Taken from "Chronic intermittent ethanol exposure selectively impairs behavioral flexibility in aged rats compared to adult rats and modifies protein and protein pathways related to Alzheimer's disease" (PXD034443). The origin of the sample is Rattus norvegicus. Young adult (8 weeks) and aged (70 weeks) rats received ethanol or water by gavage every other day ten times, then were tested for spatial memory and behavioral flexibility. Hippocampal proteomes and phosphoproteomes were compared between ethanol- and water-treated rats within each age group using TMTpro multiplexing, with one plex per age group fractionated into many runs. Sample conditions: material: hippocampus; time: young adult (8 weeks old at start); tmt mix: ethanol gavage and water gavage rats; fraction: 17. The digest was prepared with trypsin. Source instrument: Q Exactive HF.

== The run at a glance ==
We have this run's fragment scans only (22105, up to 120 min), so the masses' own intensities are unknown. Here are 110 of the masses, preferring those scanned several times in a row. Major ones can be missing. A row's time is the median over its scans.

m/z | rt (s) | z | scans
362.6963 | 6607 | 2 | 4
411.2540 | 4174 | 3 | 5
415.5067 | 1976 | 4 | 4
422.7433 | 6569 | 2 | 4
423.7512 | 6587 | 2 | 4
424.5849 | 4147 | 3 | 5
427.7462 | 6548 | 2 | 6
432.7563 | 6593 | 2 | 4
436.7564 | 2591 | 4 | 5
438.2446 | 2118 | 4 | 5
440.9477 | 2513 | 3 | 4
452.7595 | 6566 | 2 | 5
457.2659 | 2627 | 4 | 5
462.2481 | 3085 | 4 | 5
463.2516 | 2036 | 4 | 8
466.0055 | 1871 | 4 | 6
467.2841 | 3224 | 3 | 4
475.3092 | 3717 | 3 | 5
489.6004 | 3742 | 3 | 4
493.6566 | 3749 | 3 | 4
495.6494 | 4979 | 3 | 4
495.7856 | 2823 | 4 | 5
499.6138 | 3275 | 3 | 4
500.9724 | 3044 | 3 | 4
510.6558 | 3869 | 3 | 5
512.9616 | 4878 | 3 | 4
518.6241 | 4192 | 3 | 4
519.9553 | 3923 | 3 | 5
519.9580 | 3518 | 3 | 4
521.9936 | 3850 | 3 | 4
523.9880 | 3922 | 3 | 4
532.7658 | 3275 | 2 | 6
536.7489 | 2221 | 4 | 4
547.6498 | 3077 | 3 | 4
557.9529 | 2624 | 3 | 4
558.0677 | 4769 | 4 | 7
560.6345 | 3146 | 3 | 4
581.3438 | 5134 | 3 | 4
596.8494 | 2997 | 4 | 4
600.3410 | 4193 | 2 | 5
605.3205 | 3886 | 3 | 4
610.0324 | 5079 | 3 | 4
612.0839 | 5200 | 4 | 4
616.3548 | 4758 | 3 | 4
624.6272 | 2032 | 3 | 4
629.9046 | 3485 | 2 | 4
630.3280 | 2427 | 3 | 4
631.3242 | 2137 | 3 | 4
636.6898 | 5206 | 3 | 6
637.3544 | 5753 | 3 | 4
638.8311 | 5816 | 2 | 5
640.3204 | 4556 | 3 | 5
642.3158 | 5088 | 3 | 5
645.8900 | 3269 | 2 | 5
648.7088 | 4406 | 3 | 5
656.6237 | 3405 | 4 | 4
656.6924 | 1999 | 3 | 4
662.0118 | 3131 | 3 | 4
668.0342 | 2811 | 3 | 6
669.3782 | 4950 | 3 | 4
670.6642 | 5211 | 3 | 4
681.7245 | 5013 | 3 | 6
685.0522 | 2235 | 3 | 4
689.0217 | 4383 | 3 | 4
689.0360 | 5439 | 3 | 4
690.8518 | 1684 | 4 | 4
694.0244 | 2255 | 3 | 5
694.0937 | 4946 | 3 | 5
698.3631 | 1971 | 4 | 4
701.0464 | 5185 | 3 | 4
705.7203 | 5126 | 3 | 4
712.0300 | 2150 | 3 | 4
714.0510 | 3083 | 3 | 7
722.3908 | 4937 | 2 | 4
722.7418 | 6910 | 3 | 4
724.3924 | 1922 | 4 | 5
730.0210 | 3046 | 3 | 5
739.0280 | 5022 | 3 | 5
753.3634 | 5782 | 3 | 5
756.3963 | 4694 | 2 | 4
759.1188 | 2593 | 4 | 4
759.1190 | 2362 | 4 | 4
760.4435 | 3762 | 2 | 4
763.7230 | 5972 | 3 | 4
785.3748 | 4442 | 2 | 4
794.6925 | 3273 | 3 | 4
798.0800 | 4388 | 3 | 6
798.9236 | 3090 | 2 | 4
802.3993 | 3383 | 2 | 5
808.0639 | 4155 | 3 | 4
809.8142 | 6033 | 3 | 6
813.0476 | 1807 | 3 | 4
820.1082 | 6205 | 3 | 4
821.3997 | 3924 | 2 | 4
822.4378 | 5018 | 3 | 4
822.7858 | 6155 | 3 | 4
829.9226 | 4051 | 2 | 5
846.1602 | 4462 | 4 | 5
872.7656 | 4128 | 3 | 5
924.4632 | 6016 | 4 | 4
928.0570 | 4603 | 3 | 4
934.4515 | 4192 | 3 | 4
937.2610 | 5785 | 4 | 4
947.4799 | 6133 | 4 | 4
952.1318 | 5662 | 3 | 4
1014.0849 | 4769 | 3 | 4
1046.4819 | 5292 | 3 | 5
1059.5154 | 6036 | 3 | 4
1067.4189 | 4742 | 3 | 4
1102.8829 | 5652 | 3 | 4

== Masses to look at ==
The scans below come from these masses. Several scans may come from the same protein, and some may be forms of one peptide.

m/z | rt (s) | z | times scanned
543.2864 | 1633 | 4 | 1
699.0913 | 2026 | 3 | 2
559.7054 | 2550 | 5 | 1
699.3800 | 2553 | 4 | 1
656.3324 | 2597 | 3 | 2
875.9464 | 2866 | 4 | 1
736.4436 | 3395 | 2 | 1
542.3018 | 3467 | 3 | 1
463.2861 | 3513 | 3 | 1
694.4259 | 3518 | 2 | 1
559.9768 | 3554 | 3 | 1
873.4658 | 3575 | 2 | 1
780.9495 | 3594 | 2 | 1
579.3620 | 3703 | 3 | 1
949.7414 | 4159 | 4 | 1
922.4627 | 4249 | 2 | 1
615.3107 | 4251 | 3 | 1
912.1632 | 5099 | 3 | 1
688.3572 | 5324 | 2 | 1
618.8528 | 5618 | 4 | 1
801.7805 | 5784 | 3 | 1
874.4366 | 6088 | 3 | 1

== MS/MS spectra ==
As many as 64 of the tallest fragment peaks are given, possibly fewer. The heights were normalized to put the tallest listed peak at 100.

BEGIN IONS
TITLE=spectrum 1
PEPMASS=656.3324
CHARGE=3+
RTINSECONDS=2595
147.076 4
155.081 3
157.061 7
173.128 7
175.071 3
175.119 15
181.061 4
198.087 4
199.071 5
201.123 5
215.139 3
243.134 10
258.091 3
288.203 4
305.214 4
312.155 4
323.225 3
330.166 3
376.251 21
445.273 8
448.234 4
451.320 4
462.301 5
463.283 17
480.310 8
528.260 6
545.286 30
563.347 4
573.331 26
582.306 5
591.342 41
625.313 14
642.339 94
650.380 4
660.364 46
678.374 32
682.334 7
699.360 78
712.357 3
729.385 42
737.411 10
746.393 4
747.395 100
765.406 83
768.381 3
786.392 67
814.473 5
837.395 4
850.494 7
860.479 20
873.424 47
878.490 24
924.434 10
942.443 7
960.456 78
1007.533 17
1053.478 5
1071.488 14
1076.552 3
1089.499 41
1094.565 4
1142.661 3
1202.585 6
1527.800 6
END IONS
Leading candidate: (tmtpro)-ASQSSLESSSGPPC(cam)IR
Reliability: high
Fragment annotation: 147.076 (internal SS-CO) | 155.081 (internal GP) | 157.061 (internal SS-H2O) | 173.128 (internal SL-CO) | 175.071 (internal SS) | 175.119 (y1) | 201.123 (internal SL) | 215.139 (internal LE-CO) | 243.134 (internal LE) | 258.091 (internal PC(cam)) | 288.203 (y2) | 305.214 (whole tag) | 312.155 (internal SLE-H2O) | 330.166 (internal SLE) | 376.251 (b1) | 445.273 (b2-H2O) | 448.234 (y3) | 463.283 (b2) | 528.260 (y4-NH3) | 545.286 (y4) | 563.347 (a3) | 573.331 (b3-H2O) | 591.342 (b3) | 625.313 (y5-NH3) | 642.339 (y5) | 650.380 (a4) | 660.364 (b4-H2O) | 678.374 (b4) | 682.334 (y6-NH3) | 699.360 (y6) | 737.411 (a5) | 747.395 (b5-H2O) | 765.406 (b5) | 768.381 (y7-H2O) | 786.392 (y7) | 850.494 (a6) | 860.479 (b6-H2O) | 873.424 (y8) | 878.490 (b6) | 942.443 (y9-H2O) | 960.456 (y9) | 1007.533 (b7) | 1071.488 (y10-H2O) | 1076.552 (b8-H2O) | 1089.499 (y10) | 1094.565 (b8) | 1202.585 (y11)

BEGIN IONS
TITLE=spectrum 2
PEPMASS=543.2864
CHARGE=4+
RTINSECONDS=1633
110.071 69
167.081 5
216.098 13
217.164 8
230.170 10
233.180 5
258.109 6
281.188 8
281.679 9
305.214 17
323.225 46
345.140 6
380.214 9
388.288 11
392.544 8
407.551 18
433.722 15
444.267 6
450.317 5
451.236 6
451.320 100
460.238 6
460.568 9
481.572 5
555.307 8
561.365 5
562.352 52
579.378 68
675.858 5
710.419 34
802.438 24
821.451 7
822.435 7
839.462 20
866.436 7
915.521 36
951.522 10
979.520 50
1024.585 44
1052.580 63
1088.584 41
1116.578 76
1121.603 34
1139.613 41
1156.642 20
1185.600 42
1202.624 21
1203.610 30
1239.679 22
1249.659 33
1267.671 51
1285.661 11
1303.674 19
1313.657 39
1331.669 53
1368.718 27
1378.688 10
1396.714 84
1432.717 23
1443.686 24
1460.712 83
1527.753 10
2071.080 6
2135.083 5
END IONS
Leading candidate: (tmtpro)-RM(ox)EELHSQEMQK(tmtpro)
Reliability: high
Fragment annotation: 110.071 (imm. H) | 216.098 (internal SQ) | 258.109 (internal QE) | 281.679 (y2-NH3 2+) | 305.214 (whole tag) | 345.140 (internal SQE) | 433.722 (b4 2+) | 451.320 (y1) | 561.365 (y2-H2O) | 562.352 (y2-NH3) | 579.378 (y2) | 710.419 (y3) | 802.438 (b4-CH4SO) | 821.451 (y4-H2O) | 822.435 (y4-NH3) | 839.462 (y4) | 866.436 (b4) | 915.521 (b5-CH4SO) | 951.522 (a5) | 979.520 (b5) | 1052.580 (b6-CH4SO) | 1088.584 (a6) | 1116.578 (b6) | 1139.613 (b7-CH4SO) | 1185.600 (b7-H2O) | 1203.610 (b7) | 1267.671 (b8-CH4SO) | 1303.674 (a8) | 1313.657 (b8-H2O) | 1331.669 (b8) | 1396.714 (b9-CH4SO) | 1432.717 (a9) | 1443.686 (b9-NH3) | 1460.712 (b9) | 1527.753 (b10-CH4SO)

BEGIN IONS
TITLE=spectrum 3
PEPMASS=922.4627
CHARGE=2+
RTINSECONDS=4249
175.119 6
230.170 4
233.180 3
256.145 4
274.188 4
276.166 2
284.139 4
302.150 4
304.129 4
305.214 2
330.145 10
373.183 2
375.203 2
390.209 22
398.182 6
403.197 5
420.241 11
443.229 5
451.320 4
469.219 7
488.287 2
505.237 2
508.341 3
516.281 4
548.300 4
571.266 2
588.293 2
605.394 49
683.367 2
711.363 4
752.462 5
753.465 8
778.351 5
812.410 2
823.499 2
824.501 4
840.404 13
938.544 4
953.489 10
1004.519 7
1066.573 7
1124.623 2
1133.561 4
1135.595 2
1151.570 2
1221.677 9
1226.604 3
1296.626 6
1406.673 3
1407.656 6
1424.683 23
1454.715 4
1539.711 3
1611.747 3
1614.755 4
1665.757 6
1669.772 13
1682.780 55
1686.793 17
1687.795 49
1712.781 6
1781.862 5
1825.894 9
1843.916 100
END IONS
Leading candidate: (tmtpro)-DQYELLC(cam)LDNTR
Reliability: high
Fragment annotation: 175.119 (y1) | 276.166 (y2) | 305.214 (whole tag) | 373.183 (y3-NH3) | 390.209 (y3) | 420.241 (b1) | 505.237 (y4) | 548.300 (b2) | 683.367 (a3) | 711.363 (b3) | 778.351 (y6) | 812.410 (a4) | 840.404 (b4) | 953.489 (b5) | 1004.519 (y8) | 1066.573 (b6) | 1133.561 (y9) | 1226.604 (b7) | 1296.626 (y10) | 1406.673 (y11-H2O) | 1407.656 (y11-NH3) | 1424.683 (y11) | 1454.715 (b9) | 1843.916 (parent)

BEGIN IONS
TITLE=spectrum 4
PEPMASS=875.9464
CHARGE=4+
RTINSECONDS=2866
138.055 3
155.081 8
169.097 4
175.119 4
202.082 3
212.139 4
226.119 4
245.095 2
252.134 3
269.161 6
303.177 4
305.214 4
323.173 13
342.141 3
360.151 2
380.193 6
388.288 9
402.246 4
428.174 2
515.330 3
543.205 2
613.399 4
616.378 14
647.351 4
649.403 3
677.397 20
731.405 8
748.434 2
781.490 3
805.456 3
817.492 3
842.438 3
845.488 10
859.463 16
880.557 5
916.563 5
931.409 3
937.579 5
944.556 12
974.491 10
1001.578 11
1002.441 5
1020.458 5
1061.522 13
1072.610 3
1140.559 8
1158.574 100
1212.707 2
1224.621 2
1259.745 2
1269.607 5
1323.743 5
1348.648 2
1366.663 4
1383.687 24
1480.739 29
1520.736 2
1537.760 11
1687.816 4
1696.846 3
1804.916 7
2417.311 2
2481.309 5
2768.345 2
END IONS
Leading candidate: ISNSASSSGTGAPM(ox)K(tmtpro)PAVGPPQPSDQDTLVQR
Reliability: medium
Runners-up: ISNSASSSGTGAP(ox)MK(tmtpro)PAVGPPQPSDQDTLVQR (very low)
Fragment annotation, taking the likeliest candidate: 155.081 (internal GP) | 169.097 (internal AP) | 175.119 (y1) | 202.082 (internal SN) | 226.119 (internal PQ) | 245.095 (internal PM(ox)) | 252.134 (internal GPP) | 303.177 (y2) | 305.214 (whole tag) | 323.173 (internal PPQ) | 360.151 (internal SNSA) | 380.193 (internal GPPQ) | 402.246 (y3) | 515.330 (y4) | 543.205 (internal PSDQD) | 616.378 (y5) | 677.397 (internal PM(ox)K(tmtpro)) | 731.405 (y6) | 748.434 (internal APM(ox)K(tmtpro)) | 842.438 (y7-NH3) | 845.488 (internal PM(ox)K(tmtpro)PA) | 859.463 (y7) | 931.409 (b11-H2O) | 944.556 (internal PM(ox)K(tmtpro)PAV) | 974.491 (y8) | 1002.441 (b12-H2O) | 1020.458 (b12) | 1061.522 (y9) | 1140.559 (y10-H2O) | 1158.574 (y10) | 1269.607 (y11-NH3) | 1366.663 (y12-NH3) | 1383.687 (y12) | 1480.739 (y13) | 1520.736 (y14-NH3) | 1537.760 (y14) | 1696.846 (b15) | 1804.916 (y17) | 2417.311 (y20-CH4SO) | 2481.309 (y20)

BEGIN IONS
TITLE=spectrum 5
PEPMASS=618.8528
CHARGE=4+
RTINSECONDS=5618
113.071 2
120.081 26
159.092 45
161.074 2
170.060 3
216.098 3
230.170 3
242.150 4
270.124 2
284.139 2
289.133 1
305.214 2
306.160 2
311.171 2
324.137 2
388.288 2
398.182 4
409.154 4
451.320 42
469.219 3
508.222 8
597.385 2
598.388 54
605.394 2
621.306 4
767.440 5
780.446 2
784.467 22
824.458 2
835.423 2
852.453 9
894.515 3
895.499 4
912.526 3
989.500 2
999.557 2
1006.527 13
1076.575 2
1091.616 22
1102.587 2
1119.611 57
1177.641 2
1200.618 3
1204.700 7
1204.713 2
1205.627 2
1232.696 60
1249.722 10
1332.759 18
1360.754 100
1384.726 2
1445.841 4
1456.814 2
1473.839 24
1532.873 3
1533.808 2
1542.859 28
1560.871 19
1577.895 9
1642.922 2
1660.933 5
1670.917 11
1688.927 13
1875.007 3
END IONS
Leading candidate: (tmtpro)-DRFEPGILQLSQWFK(tmtpro)
Reliability: high
Fragment annotation: 120.081 (imm. F) | 159.092 (imm. W) | 216.098 (internal SQ) | 242.150 (internal LQ) | 305.214 (whole tag) | 451.320 (y1) | 598.388 (y2) | 767.440 (y3-NH3) | 784.467 (y3) | 824.458 (a4) | 835.423 (b4-NH3) | 852.453 (b4) | 894.515 (y4-H2O) | 895.499 (y4-NH3) | 912.526 (y4) | 989.500 (b6-NH3) | 999.557 (y5) | 1006.527 (b6) | 1091.616 (a7) | 1102.587 (b7-NH3) | 1119.611 (b7) | 1204.700 (a8) | 1232.696 (b8) | 1332.759 (a9) | 1360.754 (b9) | 1445.841 (a10) | 1456.814 (b10-NH3) | 1473.839 (b10) | 1532.873 (a11) | 1542.859 (b11-H2O) | 1560.871 (b11) | 1660.933 (a12) | 1670.917 (b12-H2O) | 1688.927 (b12) | 1875.007 (b13)

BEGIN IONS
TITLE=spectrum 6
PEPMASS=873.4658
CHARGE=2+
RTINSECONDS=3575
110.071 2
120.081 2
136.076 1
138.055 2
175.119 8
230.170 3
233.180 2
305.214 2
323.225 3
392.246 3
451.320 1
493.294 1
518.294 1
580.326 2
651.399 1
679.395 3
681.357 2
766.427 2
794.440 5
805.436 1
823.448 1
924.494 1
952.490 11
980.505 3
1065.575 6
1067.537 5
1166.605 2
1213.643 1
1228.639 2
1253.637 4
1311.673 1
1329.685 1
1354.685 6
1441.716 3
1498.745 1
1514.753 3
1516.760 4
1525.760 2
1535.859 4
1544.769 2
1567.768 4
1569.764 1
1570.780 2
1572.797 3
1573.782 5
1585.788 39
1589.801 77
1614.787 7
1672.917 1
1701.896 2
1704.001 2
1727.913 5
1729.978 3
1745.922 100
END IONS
Leading candidate: (tmtpro)-STSVSGEIYTLER
Reliability: high
Fragment annotation: 136.076 (imm. Y) | 175.119 (y1) | 305.214 (whole tag) | 392.246 (b1) | 493.294 (b2) | 518.294 (y4) | 580.326 (b3) | 651.399 (a4) | 679.395 (b4) | 681.357 (y5) | 766.427 (b5) | 794.440 (y6) | 805.436 (b6-H2O) | 823.448 (b6) | 924.494 (a7) | 952.490 (b7) | 980.505 (y8) | 1065.575 (b8) | 1067.537 (y9) | 1166.605 (y10) | 1228.639 (b9) | 1253.637 (y11) | 1311.673 (b10-H2O) | 1329.685 (b10) | 1354.685 (y12) | 1745.922 (parent)

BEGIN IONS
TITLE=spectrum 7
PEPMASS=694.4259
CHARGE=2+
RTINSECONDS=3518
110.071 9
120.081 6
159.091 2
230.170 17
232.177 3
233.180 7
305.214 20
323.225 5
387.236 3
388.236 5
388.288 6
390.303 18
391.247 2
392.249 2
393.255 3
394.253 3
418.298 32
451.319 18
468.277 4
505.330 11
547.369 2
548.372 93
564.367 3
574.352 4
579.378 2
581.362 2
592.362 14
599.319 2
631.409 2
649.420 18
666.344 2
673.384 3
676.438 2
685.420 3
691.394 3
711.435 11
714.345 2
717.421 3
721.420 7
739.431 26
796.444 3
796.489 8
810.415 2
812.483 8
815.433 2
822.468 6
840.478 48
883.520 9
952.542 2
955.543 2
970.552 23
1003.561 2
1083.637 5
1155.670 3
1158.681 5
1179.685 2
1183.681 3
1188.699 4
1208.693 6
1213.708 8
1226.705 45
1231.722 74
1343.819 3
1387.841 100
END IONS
Leading candidate: (tmtpro)-ISSFTPK(tmtpro)
Reliability: high
Fragment annotation: 120.081 (imm. F) | 305.214 (whole tag) | 390.303 (a1) | 418.298 (b1) | 451.319 (y1) | 505.330 (b2) | 548.372 (y2) | 564.367 (a3) | 574.352 (b3-H2O) | 592.362 (b3) | 631.409 (y3-H2O) | 649.420 (y3) | 685.420 (parent-H2O 2+) | 711.435 (a4) | 721.420 (b4-H2O) | 739.431 (b4) | 796.489 (y4) | 812.483 (a5) | 822.468 (b5-H2O) | 840.478 (b5) | 883.520 (y5) | 952.542 (y6-H2O) | 970.552 (y6) | 1387.841 (parent)

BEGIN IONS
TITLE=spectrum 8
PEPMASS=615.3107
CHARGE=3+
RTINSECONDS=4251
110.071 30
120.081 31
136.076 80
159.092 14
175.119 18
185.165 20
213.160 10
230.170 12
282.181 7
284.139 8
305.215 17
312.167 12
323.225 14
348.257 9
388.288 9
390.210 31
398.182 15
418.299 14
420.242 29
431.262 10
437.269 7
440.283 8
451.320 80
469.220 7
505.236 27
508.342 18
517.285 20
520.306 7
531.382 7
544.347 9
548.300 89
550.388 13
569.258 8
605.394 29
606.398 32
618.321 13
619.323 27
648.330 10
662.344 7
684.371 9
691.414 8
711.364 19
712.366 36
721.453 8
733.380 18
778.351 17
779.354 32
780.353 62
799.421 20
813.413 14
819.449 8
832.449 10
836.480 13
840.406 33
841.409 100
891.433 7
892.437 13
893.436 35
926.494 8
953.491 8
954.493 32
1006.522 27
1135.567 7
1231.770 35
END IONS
The same neutral mass as scan 3, at another charge and at about the same time. The peaks in common include that scan's b2, b3, b4, b5, y1, y3, y4 and y6.
Leading candidate: (tmtpro)-DQYELLC(cam)LDNTR
Reliability: high
Fragment annotation: 136.076 (imm. Y) | 175.119 (y1) | 305.215 (whole tag) | 390.210 (y3) | 420.242 (b1) | 505.236 (y4) | 520.306 (a2) | 548.300 (b2) | 618.321 (y5) | 711.364 (b3) | 778.351 (y6) | 840.406 (b4) | 891.433 (y7) | 953.491 (b5)

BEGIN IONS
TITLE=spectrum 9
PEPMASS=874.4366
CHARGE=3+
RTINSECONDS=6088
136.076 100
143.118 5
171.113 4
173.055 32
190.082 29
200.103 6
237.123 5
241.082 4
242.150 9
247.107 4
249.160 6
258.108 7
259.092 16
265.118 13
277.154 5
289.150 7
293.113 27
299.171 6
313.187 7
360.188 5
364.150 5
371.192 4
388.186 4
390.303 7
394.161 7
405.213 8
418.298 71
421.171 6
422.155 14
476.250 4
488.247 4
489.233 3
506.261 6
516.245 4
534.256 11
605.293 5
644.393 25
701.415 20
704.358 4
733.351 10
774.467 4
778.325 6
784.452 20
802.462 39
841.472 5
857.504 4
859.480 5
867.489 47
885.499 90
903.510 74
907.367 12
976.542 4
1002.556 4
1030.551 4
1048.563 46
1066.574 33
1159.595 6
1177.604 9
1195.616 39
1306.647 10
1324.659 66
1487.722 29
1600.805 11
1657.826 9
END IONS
Leading candidate: (tmtpro)-LPEGTTYEEYLGAEYLQAVGN
Reliability: high
Fragment annotation: 136.076 (imm. Y) | 143.118 (internal LG-CO) | 171.113 (internal LG) | 173.055 (y2-NH3) | 190.082 (y2) | 200.103 (internal QA) | 237.123 (internal TY-CO) | 241.082 (internal EE-H2O) | 242.150 (internal LQ) | 247.107 (internal TY-H2O) | 249.160 (internal YL-CO) | 258.108 (internal GAE) | 259.092 (internal EE) | 265.118 (internal TY) | 277.154 (internal YL) | 289.150 (y3) | 293.113 (internal YE) | 299.171 (internal QAV) | 313.187 (internal LQA) | 360.188 (y4) | 364.150 (internal AEY) | 371.192 (internal LGAE) | 390.303 (a1) | 394.161 (internal TYE) | 405.213 (internal YLQ) | 418.298 (b1) | 421.171 (internal GAEY) | 422.155 (internal YEE) | 476.250 (internal YLQA) | 488.247 (y5) | 534.256 (internal EYLQ) | 644.393 (b3) | 701.415 (b4) | 774.467 (a5) | 784.452 (b5-H2O) | 802.462 (b5) | 885.499 (b6-H2O) | 903.510 (b6) | 1048.563 (b7-H2O) | 1066.574 (b7) | 1177.604 (b8-H2O) | 1195.616 (b8) | 1306.647 (b9-H2O) | 1324.659 (b9) | 1487.722 (b10) | 1600.805 (b11) | 1657.826 (b12)

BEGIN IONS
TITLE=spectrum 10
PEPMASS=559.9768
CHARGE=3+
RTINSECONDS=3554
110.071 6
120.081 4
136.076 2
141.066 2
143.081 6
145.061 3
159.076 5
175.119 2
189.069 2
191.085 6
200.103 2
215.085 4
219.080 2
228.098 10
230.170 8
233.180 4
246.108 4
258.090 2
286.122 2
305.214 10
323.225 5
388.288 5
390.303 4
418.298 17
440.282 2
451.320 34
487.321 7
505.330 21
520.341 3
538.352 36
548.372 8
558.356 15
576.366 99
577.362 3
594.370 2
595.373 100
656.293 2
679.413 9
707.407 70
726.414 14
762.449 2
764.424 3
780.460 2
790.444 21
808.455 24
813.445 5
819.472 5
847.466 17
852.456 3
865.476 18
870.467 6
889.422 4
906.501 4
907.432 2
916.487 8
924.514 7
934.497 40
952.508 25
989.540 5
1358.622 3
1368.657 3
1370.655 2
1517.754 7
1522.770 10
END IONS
Leading candidate: (tmtpro)-LSAMTGSMGSK(tmtpro)
Reliability: high
Fragment annotation: 141.066 (internal SA-H2O) | 145.061 (internal GS) | 159.076 (internal SA) | 189.069 (internal MG) | 191.085 (internal SM-CO) | 219.080 (internal SM) | 228.098 (internal TGS-H2O) | 246.108 (internal TGS) | 305.214 (whole tag) | 390.303 (a1) | 418.298 (b1) | 451.320 (y1) | 487.321 (b2-H2O) | 505.330 (b2) | 520.341 (y2-H2O) | 538.352 (y2) | 548.372 (a3) | 558.356 (b3-H2O) | 576.366 (b3) | 577.362 (y3-H2O) | 595.373 (y3) | 679.413 (a4) | 707.407 (b4) | 726.414 (y4) | 780.460 (a5) | 790.444 (b5-H2O) | 808.455 (b5) | 813.445 (y5) | 847.466 (b6-H2O) | 852.456 (y6-H2O) | 865.476 (b6) | 870.467 (y6) | 924.514 (a7) | 934.497 (b7-H2O) | 952.508 (b7)

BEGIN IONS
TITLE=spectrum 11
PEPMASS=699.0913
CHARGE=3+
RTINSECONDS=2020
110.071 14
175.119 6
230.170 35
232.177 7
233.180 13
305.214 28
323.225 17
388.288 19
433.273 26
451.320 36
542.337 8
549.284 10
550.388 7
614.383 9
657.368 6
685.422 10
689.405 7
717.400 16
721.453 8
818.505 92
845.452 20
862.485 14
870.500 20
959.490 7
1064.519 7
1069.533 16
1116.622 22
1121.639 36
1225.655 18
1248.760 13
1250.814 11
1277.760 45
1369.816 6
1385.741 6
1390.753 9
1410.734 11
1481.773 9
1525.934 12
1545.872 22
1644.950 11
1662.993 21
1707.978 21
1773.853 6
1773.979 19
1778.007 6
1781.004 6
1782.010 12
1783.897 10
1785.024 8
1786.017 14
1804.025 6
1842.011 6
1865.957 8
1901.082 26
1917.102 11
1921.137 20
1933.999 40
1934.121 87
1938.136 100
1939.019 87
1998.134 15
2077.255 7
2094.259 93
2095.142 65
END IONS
Leading candidate: (tmtpro)-QHFQK(tmtpro)PGNVK(tmtpro)
Reliability: high
Fragment annotation: 110.071 (imm. H) | 305.214 (whole tag) | 433.273 (b1) | 451.320 (y1) | 542.337 (a2) | 550.388 (y2) | 689.405 (a3) | 717.400 (b3) | 721.453 (y4) | 818.505 (y5) | 845.452 (b4) | 1250.814 (y6) | 1277.760 (b5) | 1525.934 (y8) | 1545.872 (b8) | 1644.950 (b9) | 1662.993 (y9)

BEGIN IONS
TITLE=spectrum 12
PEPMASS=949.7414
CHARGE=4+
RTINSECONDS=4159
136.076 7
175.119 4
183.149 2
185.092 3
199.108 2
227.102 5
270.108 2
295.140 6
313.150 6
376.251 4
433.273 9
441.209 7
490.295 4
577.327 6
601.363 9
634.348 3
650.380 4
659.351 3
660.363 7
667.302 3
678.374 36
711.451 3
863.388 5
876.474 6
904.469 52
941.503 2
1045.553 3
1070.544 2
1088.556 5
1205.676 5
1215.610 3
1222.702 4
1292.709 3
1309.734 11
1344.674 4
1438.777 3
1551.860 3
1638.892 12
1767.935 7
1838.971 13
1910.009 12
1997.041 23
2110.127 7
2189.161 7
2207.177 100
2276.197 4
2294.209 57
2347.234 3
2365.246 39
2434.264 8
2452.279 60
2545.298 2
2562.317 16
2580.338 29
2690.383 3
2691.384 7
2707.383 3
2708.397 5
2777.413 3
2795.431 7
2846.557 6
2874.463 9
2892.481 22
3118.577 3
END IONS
Leading candidate: (tmtpro)-ANSTPEPSQQSASPLSAAESLESPGSNRPVVAGLR
Reliability: high
Fragment annotation: 175.119 (y1) | 185.092 (internal PS) | 199.108 (internal TP) | 227.102 (internal PE) | 295.140 (internal PSQ-H2O) | 313.150 (internal PSQ) | 376.251 (b1) | 441.209 (internal PSQQ) | 490.295 (b2) | 577.327 (b3) | 650.380 (a4) | 660.363 (b4-H2O) | 667.302 (internal PEPSQQ) | 678.374 (b4) | 711.451 (y7) | 876.474 (a6) | 904.469 (b6) | 1070.544 (b8-H2O) | 1088.556 (b8) | 1205.676 (y12-NH3) | 1222.702 (y12) | 1292.709 (y13-NH3) | 1309.734 (y13) | 1344.674 (b10) | 1438.777 (y14) | 1551.860 (y15) | 1638.892 (y16) | 1767.935 (y17) | 1838.971 (y18) | 1910.009 (y19) | 1997.041 (y20) | 2110.127 (y21) | 2189.161 (y22-H2O) | 2207.177 (y22) | 2276.197 (y23-H2O) | 2294.209 (y23) | 2347.234 (y24-H2O) | 2365.246 (y24) | 2434.264 (y25-H2O) | 2452.279 (y25) | 2562.317 (y26-H2O) | 2580.338 (y26) | 2690.383 (y27-H2O) | 2691.384 (y27-NH3) | 2708.397 (y27) | 2777.413 (y28-H2O) | 2795.431 (y28) | 2874.463 (y29-H2O) | 2892.481 (y29) | 3118.577 (y31)

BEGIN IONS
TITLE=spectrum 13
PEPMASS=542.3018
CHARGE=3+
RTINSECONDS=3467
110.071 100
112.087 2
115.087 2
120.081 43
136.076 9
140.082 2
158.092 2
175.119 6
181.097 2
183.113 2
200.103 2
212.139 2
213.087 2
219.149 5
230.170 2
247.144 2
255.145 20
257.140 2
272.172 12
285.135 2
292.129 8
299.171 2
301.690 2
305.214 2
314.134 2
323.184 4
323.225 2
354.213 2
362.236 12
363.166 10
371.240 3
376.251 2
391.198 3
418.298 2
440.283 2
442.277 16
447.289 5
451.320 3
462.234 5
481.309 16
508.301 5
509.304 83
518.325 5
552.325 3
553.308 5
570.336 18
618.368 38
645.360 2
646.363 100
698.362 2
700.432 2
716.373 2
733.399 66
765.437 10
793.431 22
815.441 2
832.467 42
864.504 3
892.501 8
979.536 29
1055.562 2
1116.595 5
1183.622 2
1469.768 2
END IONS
Leading candidate: (tmtpro)-GFHFVYQAVPR
Reliability: high
Fragment annotation: 110.071 (imm. H) | 112.087 (imm. R-NH3) | 120.081 (imm. F) | 136.076 (imm. Y) | 158.092 (y1-NH3) | 175.119 (y1) | 200.103 (internal QA) | 219.149 (internal FV-CO) | 247.144 (internal FV) | 255.145 (y2-NH3) | 257.140 (internal FH-CO) | 272.172 (y2) | 285.135 (internal FH) | 292.129 (internal YQ) | 299.171 (internal QAV) | 305.214 (whole tag) | 354.213 (y3-NH3) | 362.236 (b1) | 363.166 (internal YQA) | 371.240 (y3) | 391.198 (internal VYQ) | 442.277 (y4) | 462.234 (internal VYQA) | 481.309 (a2) | 509.304 (b2) | 553.308 (y5-NH3) | 570.336 (y5) | 618.368 (a3) | 646.363 (b3) | 716.373 (y6-NH3) | 733.399 (y6) | 765.437 (a4) | 793.431 (b4) | 815.441 (y7-NH3) | 832.467 (y7) | 864.504 (a5) | 892.501 (b5) | 979.536 (y8) | 1055.562 (b6) | 1116.595 (y9) | 1183.622 (b7)

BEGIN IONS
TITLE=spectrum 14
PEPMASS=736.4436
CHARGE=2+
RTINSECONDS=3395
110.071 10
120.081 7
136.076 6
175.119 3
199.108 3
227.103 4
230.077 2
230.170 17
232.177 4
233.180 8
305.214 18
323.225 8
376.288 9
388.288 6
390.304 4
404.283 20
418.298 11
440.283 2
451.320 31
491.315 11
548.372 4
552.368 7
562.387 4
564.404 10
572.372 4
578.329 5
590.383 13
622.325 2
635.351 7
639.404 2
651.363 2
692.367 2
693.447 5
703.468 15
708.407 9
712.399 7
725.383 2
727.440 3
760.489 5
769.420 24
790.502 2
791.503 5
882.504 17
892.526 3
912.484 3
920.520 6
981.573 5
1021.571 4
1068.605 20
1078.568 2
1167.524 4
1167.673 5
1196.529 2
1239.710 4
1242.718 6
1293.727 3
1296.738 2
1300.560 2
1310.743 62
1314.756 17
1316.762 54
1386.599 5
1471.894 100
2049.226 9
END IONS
Leading candidate: (tmtpro)-VSVLGC(cam)TK(tmtpro)
Reliability: high
Fragment annotation: 305.214 (whole tag) | 376.288 (a1) | 404.283 (b1) | 451.320 (y1) | 491.315 (b2) | 552.368 (y2) | 562.387 (a3) | 572.372 (b3-H2O) | 590.383 (b3) | 703.468 (b4) | 712.399 (y3) | 727.440 (parent-H2O 2+) | 760.489 (b5) | 769.420 (y4) | 882.504 (y5) | 892.526 (a6) | 920.520 (b6) | 981.573 (y6) | 1021.571 (b7) | 1068.605 (y7)

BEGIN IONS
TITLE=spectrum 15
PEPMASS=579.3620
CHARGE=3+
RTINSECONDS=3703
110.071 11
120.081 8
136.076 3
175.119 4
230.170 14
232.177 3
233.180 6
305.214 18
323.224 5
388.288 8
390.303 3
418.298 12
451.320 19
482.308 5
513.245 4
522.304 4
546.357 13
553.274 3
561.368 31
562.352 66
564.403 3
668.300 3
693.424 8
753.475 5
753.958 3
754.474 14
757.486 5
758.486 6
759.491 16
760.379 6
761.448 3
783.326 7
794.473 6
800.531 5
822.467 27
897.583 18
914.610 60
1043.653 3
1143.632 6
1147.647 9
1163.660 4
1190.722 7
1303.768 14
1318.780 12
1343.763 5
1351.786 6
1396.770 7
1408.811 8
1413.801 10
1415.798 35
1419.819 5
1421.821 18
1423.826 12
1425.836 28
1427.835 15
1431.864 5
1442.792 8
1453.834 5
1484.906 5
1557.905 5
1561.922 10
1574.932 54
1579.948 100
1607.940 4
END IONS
Leading candidate: (tmtpro)-LQFEPPLRK(tmtpro)
Reliability: fairly high
Fragment annotation: 120.081 (imm. F) | 305.214 (whole tag) | 390.303 (a1) | 418.298 (b1) | 451.320 (y1) | 546.357 (b2) | 693.424 (b3) | 794.473 (a4) | 800.531 (y4-NH3) | 822.467 (b4) | 897.583 (y5-NH3) | 914.610 (y5) | 1043.653 (y6) | 1190.722 (y7) | 1318.780 (y8)

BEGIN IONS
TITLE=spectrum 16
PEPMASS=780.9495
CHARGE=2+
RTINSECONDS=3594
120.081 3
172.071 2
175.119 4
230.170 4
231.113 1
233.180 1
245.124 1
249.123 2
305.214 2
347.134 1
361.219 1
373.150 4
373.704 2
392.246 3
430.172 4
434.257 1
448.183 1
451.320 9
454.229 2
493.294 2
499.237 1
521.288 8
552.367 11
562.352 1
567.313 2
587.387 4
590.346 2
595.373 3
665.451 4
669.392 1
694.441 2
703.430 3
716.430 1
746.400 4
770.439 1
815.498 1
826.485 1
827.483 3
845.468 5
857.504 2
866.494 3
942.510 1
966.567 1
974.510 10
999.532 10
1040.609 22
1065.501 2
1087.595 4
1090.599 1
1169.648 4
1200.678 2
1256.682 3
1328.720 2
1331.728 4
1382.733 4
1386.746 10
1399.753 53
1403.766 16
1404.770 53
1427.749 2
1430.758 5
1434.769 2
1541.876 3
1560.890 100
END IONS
Leading candidate: (tmtpro)-SEPQVEIIVSR
Reliability: high
Fragment annotation: 175.119 (y1) | 245.124 (y2-NH3) | 305.214 (whole tag) | 361.219 (y3) | 392.246 (b1) | 493.294 (a2) | 521.288 (b2) | 587.387 (y5) | 590.346 (a3) | 716.430 (y6) | 746.400 (b4) | 815.498 (y7) | 845.468 (b5) | 974.510 (b6) | 1040.609 (y9) | 1087.595 (b7) | 1169.648 (y10) | 1200.678 (b8) | 1560.890 (parent)

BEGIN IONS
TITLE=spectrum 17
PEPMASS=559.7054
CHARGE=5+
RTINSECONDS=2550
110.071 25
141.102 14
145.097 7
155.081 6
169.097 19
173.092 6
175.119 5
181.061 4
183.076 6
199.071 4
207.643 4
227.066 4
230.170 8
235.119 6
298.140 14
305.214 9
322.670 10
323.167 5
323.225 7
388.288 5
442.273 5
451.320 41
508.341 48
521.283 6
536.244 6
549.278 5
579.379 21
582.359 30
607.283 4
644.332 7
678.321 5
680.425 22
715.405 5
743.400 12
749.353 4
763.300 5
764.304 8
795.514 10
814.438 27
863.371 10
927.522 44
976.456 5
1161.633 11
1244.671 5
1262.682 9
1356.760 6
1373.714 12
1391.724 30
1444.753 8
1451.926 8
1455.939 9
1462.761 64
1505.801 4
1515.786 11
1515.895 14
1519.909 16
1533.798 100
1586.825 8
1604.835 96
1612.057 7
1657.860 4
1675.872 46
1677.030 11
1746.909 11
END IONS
Leading candidate: (tmtpro)-HSDVALPHTEAAAAAPAEATAGK(tmtpro)
Reliability: high
Fragment annotation: 110.071 (imm. H) | 141.102 (internal AP-CO) | 145.097 (internal AT-CO) | 155.081 (internal AT-H2O) | 169.097 (internal AP) | 173.092 (internal AT) | 235.119 (internal PH) | 298.140 (internal PAE) | 305.214 (whole tag) | 322.670 (b3 2+) | 442.273 (b1) | 451.320 (y1) | 508.341 (y2) | 536.244 (internal PHTEA) | 579.379 (y3) | 607.283 (internal PHTEAA) | 644.332 (b3) | 680.425 (y4) | 715.405 (a4) | 743.400 (b4) | 814.438 (b5) | 927.522 (b6) | 1161.633 (b8) | 1244.671 (b9-H2O) | 1262.682 (b9) | 1373.714 (b10-H2O) | 1391.724 (b10) | 1444.753 (b11-H2O) | 1462.761 (b11) | 1505.801 (a12) | 1515.786 (b12-H2O) | 1533.798 (b12) | 1586.825 (b13-H2O) | 1604.835 (b13) | 1657.860 (b14-H2O) | 1675.872 (b14) | 1746.909 (b15)

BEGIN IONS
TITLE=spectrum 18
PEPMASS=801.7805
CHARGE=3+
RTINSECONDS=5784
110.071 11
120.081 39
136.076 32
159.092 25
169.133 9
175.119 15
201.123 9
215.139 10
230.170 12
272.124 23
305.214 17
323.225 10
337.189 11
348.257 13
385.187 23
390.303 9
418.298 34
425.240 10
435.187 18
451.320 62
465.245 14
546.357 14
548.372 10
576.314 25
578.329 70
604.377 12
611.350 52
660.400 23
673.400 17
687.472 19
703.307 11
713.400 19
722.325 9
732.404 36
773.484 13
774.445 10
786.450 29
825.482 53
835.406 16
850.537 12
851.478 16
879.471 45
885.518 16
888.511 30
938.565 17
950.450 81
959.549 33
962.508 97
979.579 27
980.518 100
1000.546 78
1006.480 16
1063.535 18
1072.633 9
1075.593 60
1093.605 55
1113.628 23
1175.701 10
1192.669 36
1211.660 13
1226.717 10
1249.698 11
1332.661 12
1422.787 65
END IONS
Leading candidate: (tmtpro)-C(cam)LPGFTLVGSEILTC(cam)K(tmtpro)
Reliability: high
Fragment annotation: 120.081 (imm. F) | 215.139 (internal TL) | 305.214 (whole tag) | 451.320 (y1) | 465.245 (b1) | 578.329 (b2) | 611.350 (y2) | 732.404 (b4) | 825.482 (y4) | 851.478 (a5) | 879.471 (b5) | 938.565 (y5) | 962.508 (b6-H2O) | 980.518 (b6) | 1075.593 (b7-H2O) | 1093.605 (b7) | 1192.669 (b8) | 1211.660 (y8) | 1249.698 (b9)

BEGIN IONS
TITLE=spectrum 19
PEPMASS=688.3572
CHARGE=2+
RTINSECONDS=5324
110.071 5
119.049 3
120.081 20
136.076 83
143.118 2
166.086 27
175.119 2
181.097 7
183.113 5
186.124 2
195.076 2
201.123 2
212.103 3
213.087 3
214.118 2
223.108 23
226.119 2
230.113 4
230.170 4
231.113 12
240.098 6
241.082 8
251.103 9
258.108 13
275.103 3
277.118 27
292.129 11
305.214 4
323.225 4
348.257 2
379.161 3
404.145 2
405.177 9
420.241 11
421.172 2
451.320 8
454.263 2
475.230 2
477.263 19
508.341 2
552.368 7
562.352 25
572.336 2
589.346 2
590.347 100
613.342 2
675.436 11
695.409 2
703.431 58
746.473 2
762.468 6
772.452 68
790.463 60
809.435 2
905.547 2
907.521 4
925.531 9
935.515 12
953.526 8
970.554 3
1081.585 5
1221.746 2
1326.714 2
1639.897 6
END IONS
Leading candidate: (tmtpro)-DGLISYQEF
Reliability: high
Fragment annotation: 120.081 (imm. F) | 136.076 (imm. Y) | 166.086 (y1) | 183.113 (internal IS-H2O) | 201.123 (internal IS) | 223.108 (internal SY-CO) | 230.113 (internal QE-CO) | 240.098 (internal QE-H2O) | 251.103 (internal SY) | 258.108 (internal QE) | 277.118 (y2-H2O) | 292.129 (internal YQ) | 305.214 (whole tag) | 379.161 (internal SYQ) | 405.177 (y3-H2O) | 420.241 (b1) | 421.172 (internal YQE) | 477.263 (b2) | 562.352 (a3) | 572.336 (b3-H2O) | 590.347 (b3) | 675.436 (a4) | 703.431 (b4) | 762.468 (a5) | 772.452 (b5-H2O) | 790.463 (b5) | 925.531 (a6) | 935.515 (b6-H2O) | 953.526 (b6) | 1081.585 (b7)

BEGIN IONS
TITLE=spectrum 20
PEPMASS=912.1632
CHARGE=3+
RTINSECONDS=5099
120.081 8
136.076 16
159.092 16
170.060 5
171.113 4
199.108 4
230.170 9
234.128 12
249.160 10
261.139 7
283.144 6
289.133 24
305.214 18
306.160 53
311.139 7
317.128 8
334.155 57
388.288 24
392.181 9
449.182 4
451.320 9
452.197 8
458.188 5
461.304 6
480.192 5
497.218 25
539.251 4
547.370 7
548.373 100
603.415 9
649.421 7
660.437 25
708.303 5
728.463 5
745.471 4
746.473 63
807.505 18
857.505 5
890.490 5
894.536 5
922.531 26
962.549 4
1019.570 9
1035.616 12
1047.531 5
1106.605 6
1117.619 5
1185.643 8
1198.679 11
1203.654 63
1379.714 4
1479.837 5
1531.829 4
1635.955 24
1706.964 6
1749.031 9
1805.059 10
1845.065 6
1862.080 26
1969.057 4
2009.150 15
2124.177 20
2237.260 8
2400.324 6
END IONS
Leading candidate: WFYIDFGGLK(tmtpro)PSGSEPTPK(tmtpro)
Reliability: high
Fragment annotation: 120.081 (imm. F) | 136.076 (imm. Y) | 159.092 (imm. W) | 171.113 (internal GL) | 199.108 (internal PT) | 283.144 (internal FY-CO) | 305.214 (whole tag) | 306.160 (a2) | 311.139 (internal FY) | 334.155 (b2) | 392.181 (internal YID) | 451.320 (y1) | 458.188 (internal PSGSE) | 497.218 (b3) | 539.251 (internal FYID) | 548.373 (y2) | 603.415 (internal GLK(tmtpro)) | 649.421 (y3) | 660.437 (internal GGLK(tmtpro)) | 728.463 (y4-H2O) | 746.473 (y4) | 857.505 (y5-H2O) | 894.536 (y12-H2O 2+) | 962.549 (y6) | 1019.570 (y7) | 1106.605 (y8) | 1185.643 (y9-H2O) | 1203.654 (y9) | 1531.829 (b10) | 1635.955 (y10) | 1749.031 (y11) | 1845.065 (y13-H2O)

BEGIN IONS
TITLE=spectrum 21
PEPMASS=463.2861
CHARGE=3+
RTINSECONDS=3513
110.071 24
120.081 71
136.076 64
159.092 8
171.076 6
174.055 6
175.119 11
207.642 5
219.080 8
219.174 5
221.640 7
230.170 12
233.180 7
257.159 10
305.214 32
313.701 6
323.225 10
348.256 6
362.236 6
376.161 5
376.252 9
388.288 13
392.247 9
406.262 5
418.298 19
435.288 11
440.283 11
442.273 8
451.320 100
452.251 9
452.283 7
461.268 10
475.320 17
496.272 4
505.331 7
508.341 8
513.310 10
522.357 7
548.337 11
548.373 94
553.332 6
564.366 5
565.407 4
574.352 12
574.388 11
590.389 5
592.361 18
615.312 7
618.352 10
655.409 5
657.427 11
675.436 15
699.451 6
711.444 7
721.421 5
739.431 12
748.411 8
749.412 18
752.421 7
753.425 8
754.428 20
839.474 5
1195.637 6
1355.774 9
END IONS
The same neutral mass as scan 7, in a different charge state and at about the same time. Recurring here: that scan's b1, b2, b3, b4, y1 and y2.
Leading candidate: (tmtpro)-ISSFTPK(tmtpro)
Reliability: high
Fragment annotation: 120.081 (imm. F) | 305.214 (whole tag) | 418.298 (b1) | 451.320 (y1) | 505.331 (b2) | 548.373 (y2) | 564.366 (a3) | 574.352 (b3-H2O) | 592.361 (b3) | 721.421 (b4-H2O) | 739.431 (b4)

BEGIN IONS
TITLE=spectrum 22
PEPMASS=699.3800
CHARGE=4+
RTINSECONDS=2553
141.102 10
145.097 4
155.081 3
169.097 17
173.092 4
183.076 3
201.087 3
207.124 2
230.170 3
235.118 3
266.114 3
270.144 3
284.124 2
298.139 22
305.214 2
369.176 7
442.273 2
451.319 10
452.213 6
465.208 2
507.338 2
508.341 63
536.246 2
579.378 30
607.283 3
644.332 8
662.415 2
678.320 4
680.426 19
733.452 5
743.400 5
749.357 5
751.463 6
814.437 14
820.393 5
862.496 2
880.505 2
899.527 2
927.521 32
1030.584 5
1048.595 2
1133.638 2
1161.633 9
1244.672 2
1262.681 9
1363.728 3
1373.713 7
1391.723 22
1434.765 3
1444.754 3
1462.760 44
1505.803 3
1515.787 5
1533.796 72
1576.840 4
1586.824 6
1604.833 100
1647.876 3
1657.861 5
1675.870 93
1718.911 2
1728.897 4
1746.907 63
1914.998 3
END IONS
The same neutral mass as scan 17, in a different charge state and at about the same time. Shared peaks include scan 17's b12, b13, b14, b15, y1, y2, y3 and y4.
Leading candidate: (tmtpro)-HSDVALPHTEAAAAAPAEATAGK(tmtpro)
Reliability: high
Fragment annotation: 141.102 (internal AP-CO) | 145.097 (internal AT-CO) | 155.081 (internal AT-H2O) | 169.097 (internal AP) | 173.092 (internal AT) | 183.076 (internal EA-H2O) | 201.087 (internal EA) | 207.124 (internal PH-CO) | 235.118 (internal PH) | 298.139 (internal PAE) | 305.214 (whole tag) | 369.176 (internal APAE) | 442.273 (b1) | 451.319 (y1) | 465.208 (internal PHTE) | 508.341 (y2) | 536.246 (internal PHTEA) | 579.378 (y3) | 607.283 (internal PHTEAA) | 644.332 (b3) | 662.415 (y4-H2O) | 680.426 (y4) | 733.452 (y5-H2O) | 743.400 (b4) | 751.463 (y5) | 814.437 (b5) | 862.496 (y6-H2O) | 880.505 (y6) | 899.527 (a6) | 927.521 (b6) | 1030.584 (y8-H2O) | 1048.595 (y8) | 1133.638 (a8) | 1161.633 (b8) | 1244.672 (b9-H2O) | 1262.681 (b9) | 1363.728 (a10) | 1373.713 (b10-H2O) | 1391.723 (b10) | 1434.765 (a11) | 1444.754 (b11-H2O) | 1462.760 (b11) | 1505.803 (a12) | 1515.787 (b12-H2O) | 1533.796 (b12) | 1576.840 (a13) | 1586.824 (b13-H2O) | 1604.833 (b13) | 1647.876 (a14) | 1657.861 (b14-H2O) | 1675.870 (b14) | 1718.911 (a15) | 1728.897 (b15-H2O) | 1746.907 (b15) | 1914.998 (b17)

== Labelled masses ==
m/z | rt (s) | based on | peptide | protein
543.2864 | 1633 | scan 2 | (tmtpro)-RM(ox)EELHSQEMQK(tmtpro) | Sfpq
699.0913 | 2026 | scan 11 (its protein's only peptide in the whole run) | (tmtpro)-QHFQK(tmtpro)PGNVK(tmtpro) | Apoo (rests on one peptide)
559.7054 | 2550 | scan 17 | (tmtpro)-HSDVALPHTEAAAAAPAEATAGK(tmtpro) | Rims1
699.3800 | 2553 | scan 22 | (tmtpro)-HSDVALPHTEAAAAAPAEATAGK(tmtpro) | Rims1
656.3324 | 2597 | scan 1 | (tmtpro)-ASQSSLESSSGPPC(cam)IR | Rims1
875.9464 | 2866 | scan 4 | ISNSASSSGTGAPM(ox)K(tmtpro)PAVGPPQPSDQDTLVQR (site uncertain) | Pdlim5
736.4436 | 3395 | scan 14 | (tmtpro)-VSVLGC(cam)TK(tmtpro) | Csmd2
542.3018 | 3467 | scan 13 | (tmtpro)-GFHFVYQAVPR | Csmd2
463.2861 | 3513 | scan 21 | (tmtpro)-ISSFTPK(tmtpro) | Rims1
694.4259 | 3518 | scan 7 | (tmtpro)-ISSFTPK(tmtpro) | Rims1
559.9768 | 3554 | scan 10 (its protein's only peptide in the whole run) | (tmtpro)-LSAMTGSMGSK(tmtpro) | Sipa1l3 (rests on one peptide)
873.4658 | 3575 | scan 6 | (tmtpro)-STSVSGEIYTLER | Rims1
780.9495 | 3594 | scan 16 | (tmtpro)-SEPQVEIIVSR | Rims1
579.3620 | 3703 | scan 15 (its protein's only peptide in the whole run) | (tmtpro)-LQFEPPLRK(tmtpro) | Map4k5 (rests on one peptide)
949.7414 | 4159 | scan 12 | (tmtpro)-ANSTPEPSQQSASPLSAAESLESPGSNRPVVAGLR | Pdlim5
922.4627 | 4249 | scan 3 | (tmtpro)-DQYELLC(cam)LDNTR | Tf
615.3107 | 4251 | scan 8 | (tmtpro)-DQYELLC(cam)LDNTR | Tf
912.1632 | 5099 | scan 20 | WFYIDFGGLK(tmtpro)PSGSEPTPK(tmtpro) | Slc25a12
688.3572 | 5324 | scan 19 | (tmtpro)-DGLISYQEF | Slc25a12
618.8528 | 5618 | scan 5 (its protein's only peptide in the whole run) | (tmtpro)-DRFEPGILQLSQWFK(tmtpro) | Ptgr2 (rests on one peptide)
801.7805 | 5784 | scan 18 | (tmtpro)-C(cam)LPGFTLVGSEILTC(cam)K(tmtpro) | Csmd2
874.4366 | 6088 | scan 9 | (tmtpro)-LPEGTTYEEYLGAEYLQAVGN | Tf

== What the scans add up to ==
- Scans 1, 6, 7, 16, 17, 21 and 22: 5 peptides of Regulating synaptic membrane exocytosis protein 1 (Rims1, Q9JIR4). These scans cover residues 412-434, 695-705, 1299-1305, 1321-1333 and 1599-1614 of its 1615 residues.
- Scans 3, 8 and 9: 2 peptides of Serotransferrin (Tf, P12346). These scans cover residues 240-251 and 660-680 of its 698 residues.
- Scans 4 and 12: 2 peptides of PDZ and LIM domain protein 5 (Pdlim5, Q62920). These scans cover residues 306-340 and 371-402 of its 591 residues.
- Scans 13, 14 and 18: 3 peptides of CUB and Sushi multiple domains 2 (Csmd2, A0ABK0LJ80). These scans cover residues 1792-1802, 2353-2368 and 3141-3148 of its 3640 residues.
- Scans 19 and 20: 2 peptides of Electrogenic aspartate/glutamate antiporter SLC25A12, mitochondrial (Slc25a12, F1LX07). These scans cover residues 69-77 and 603-621 of its 676 residues.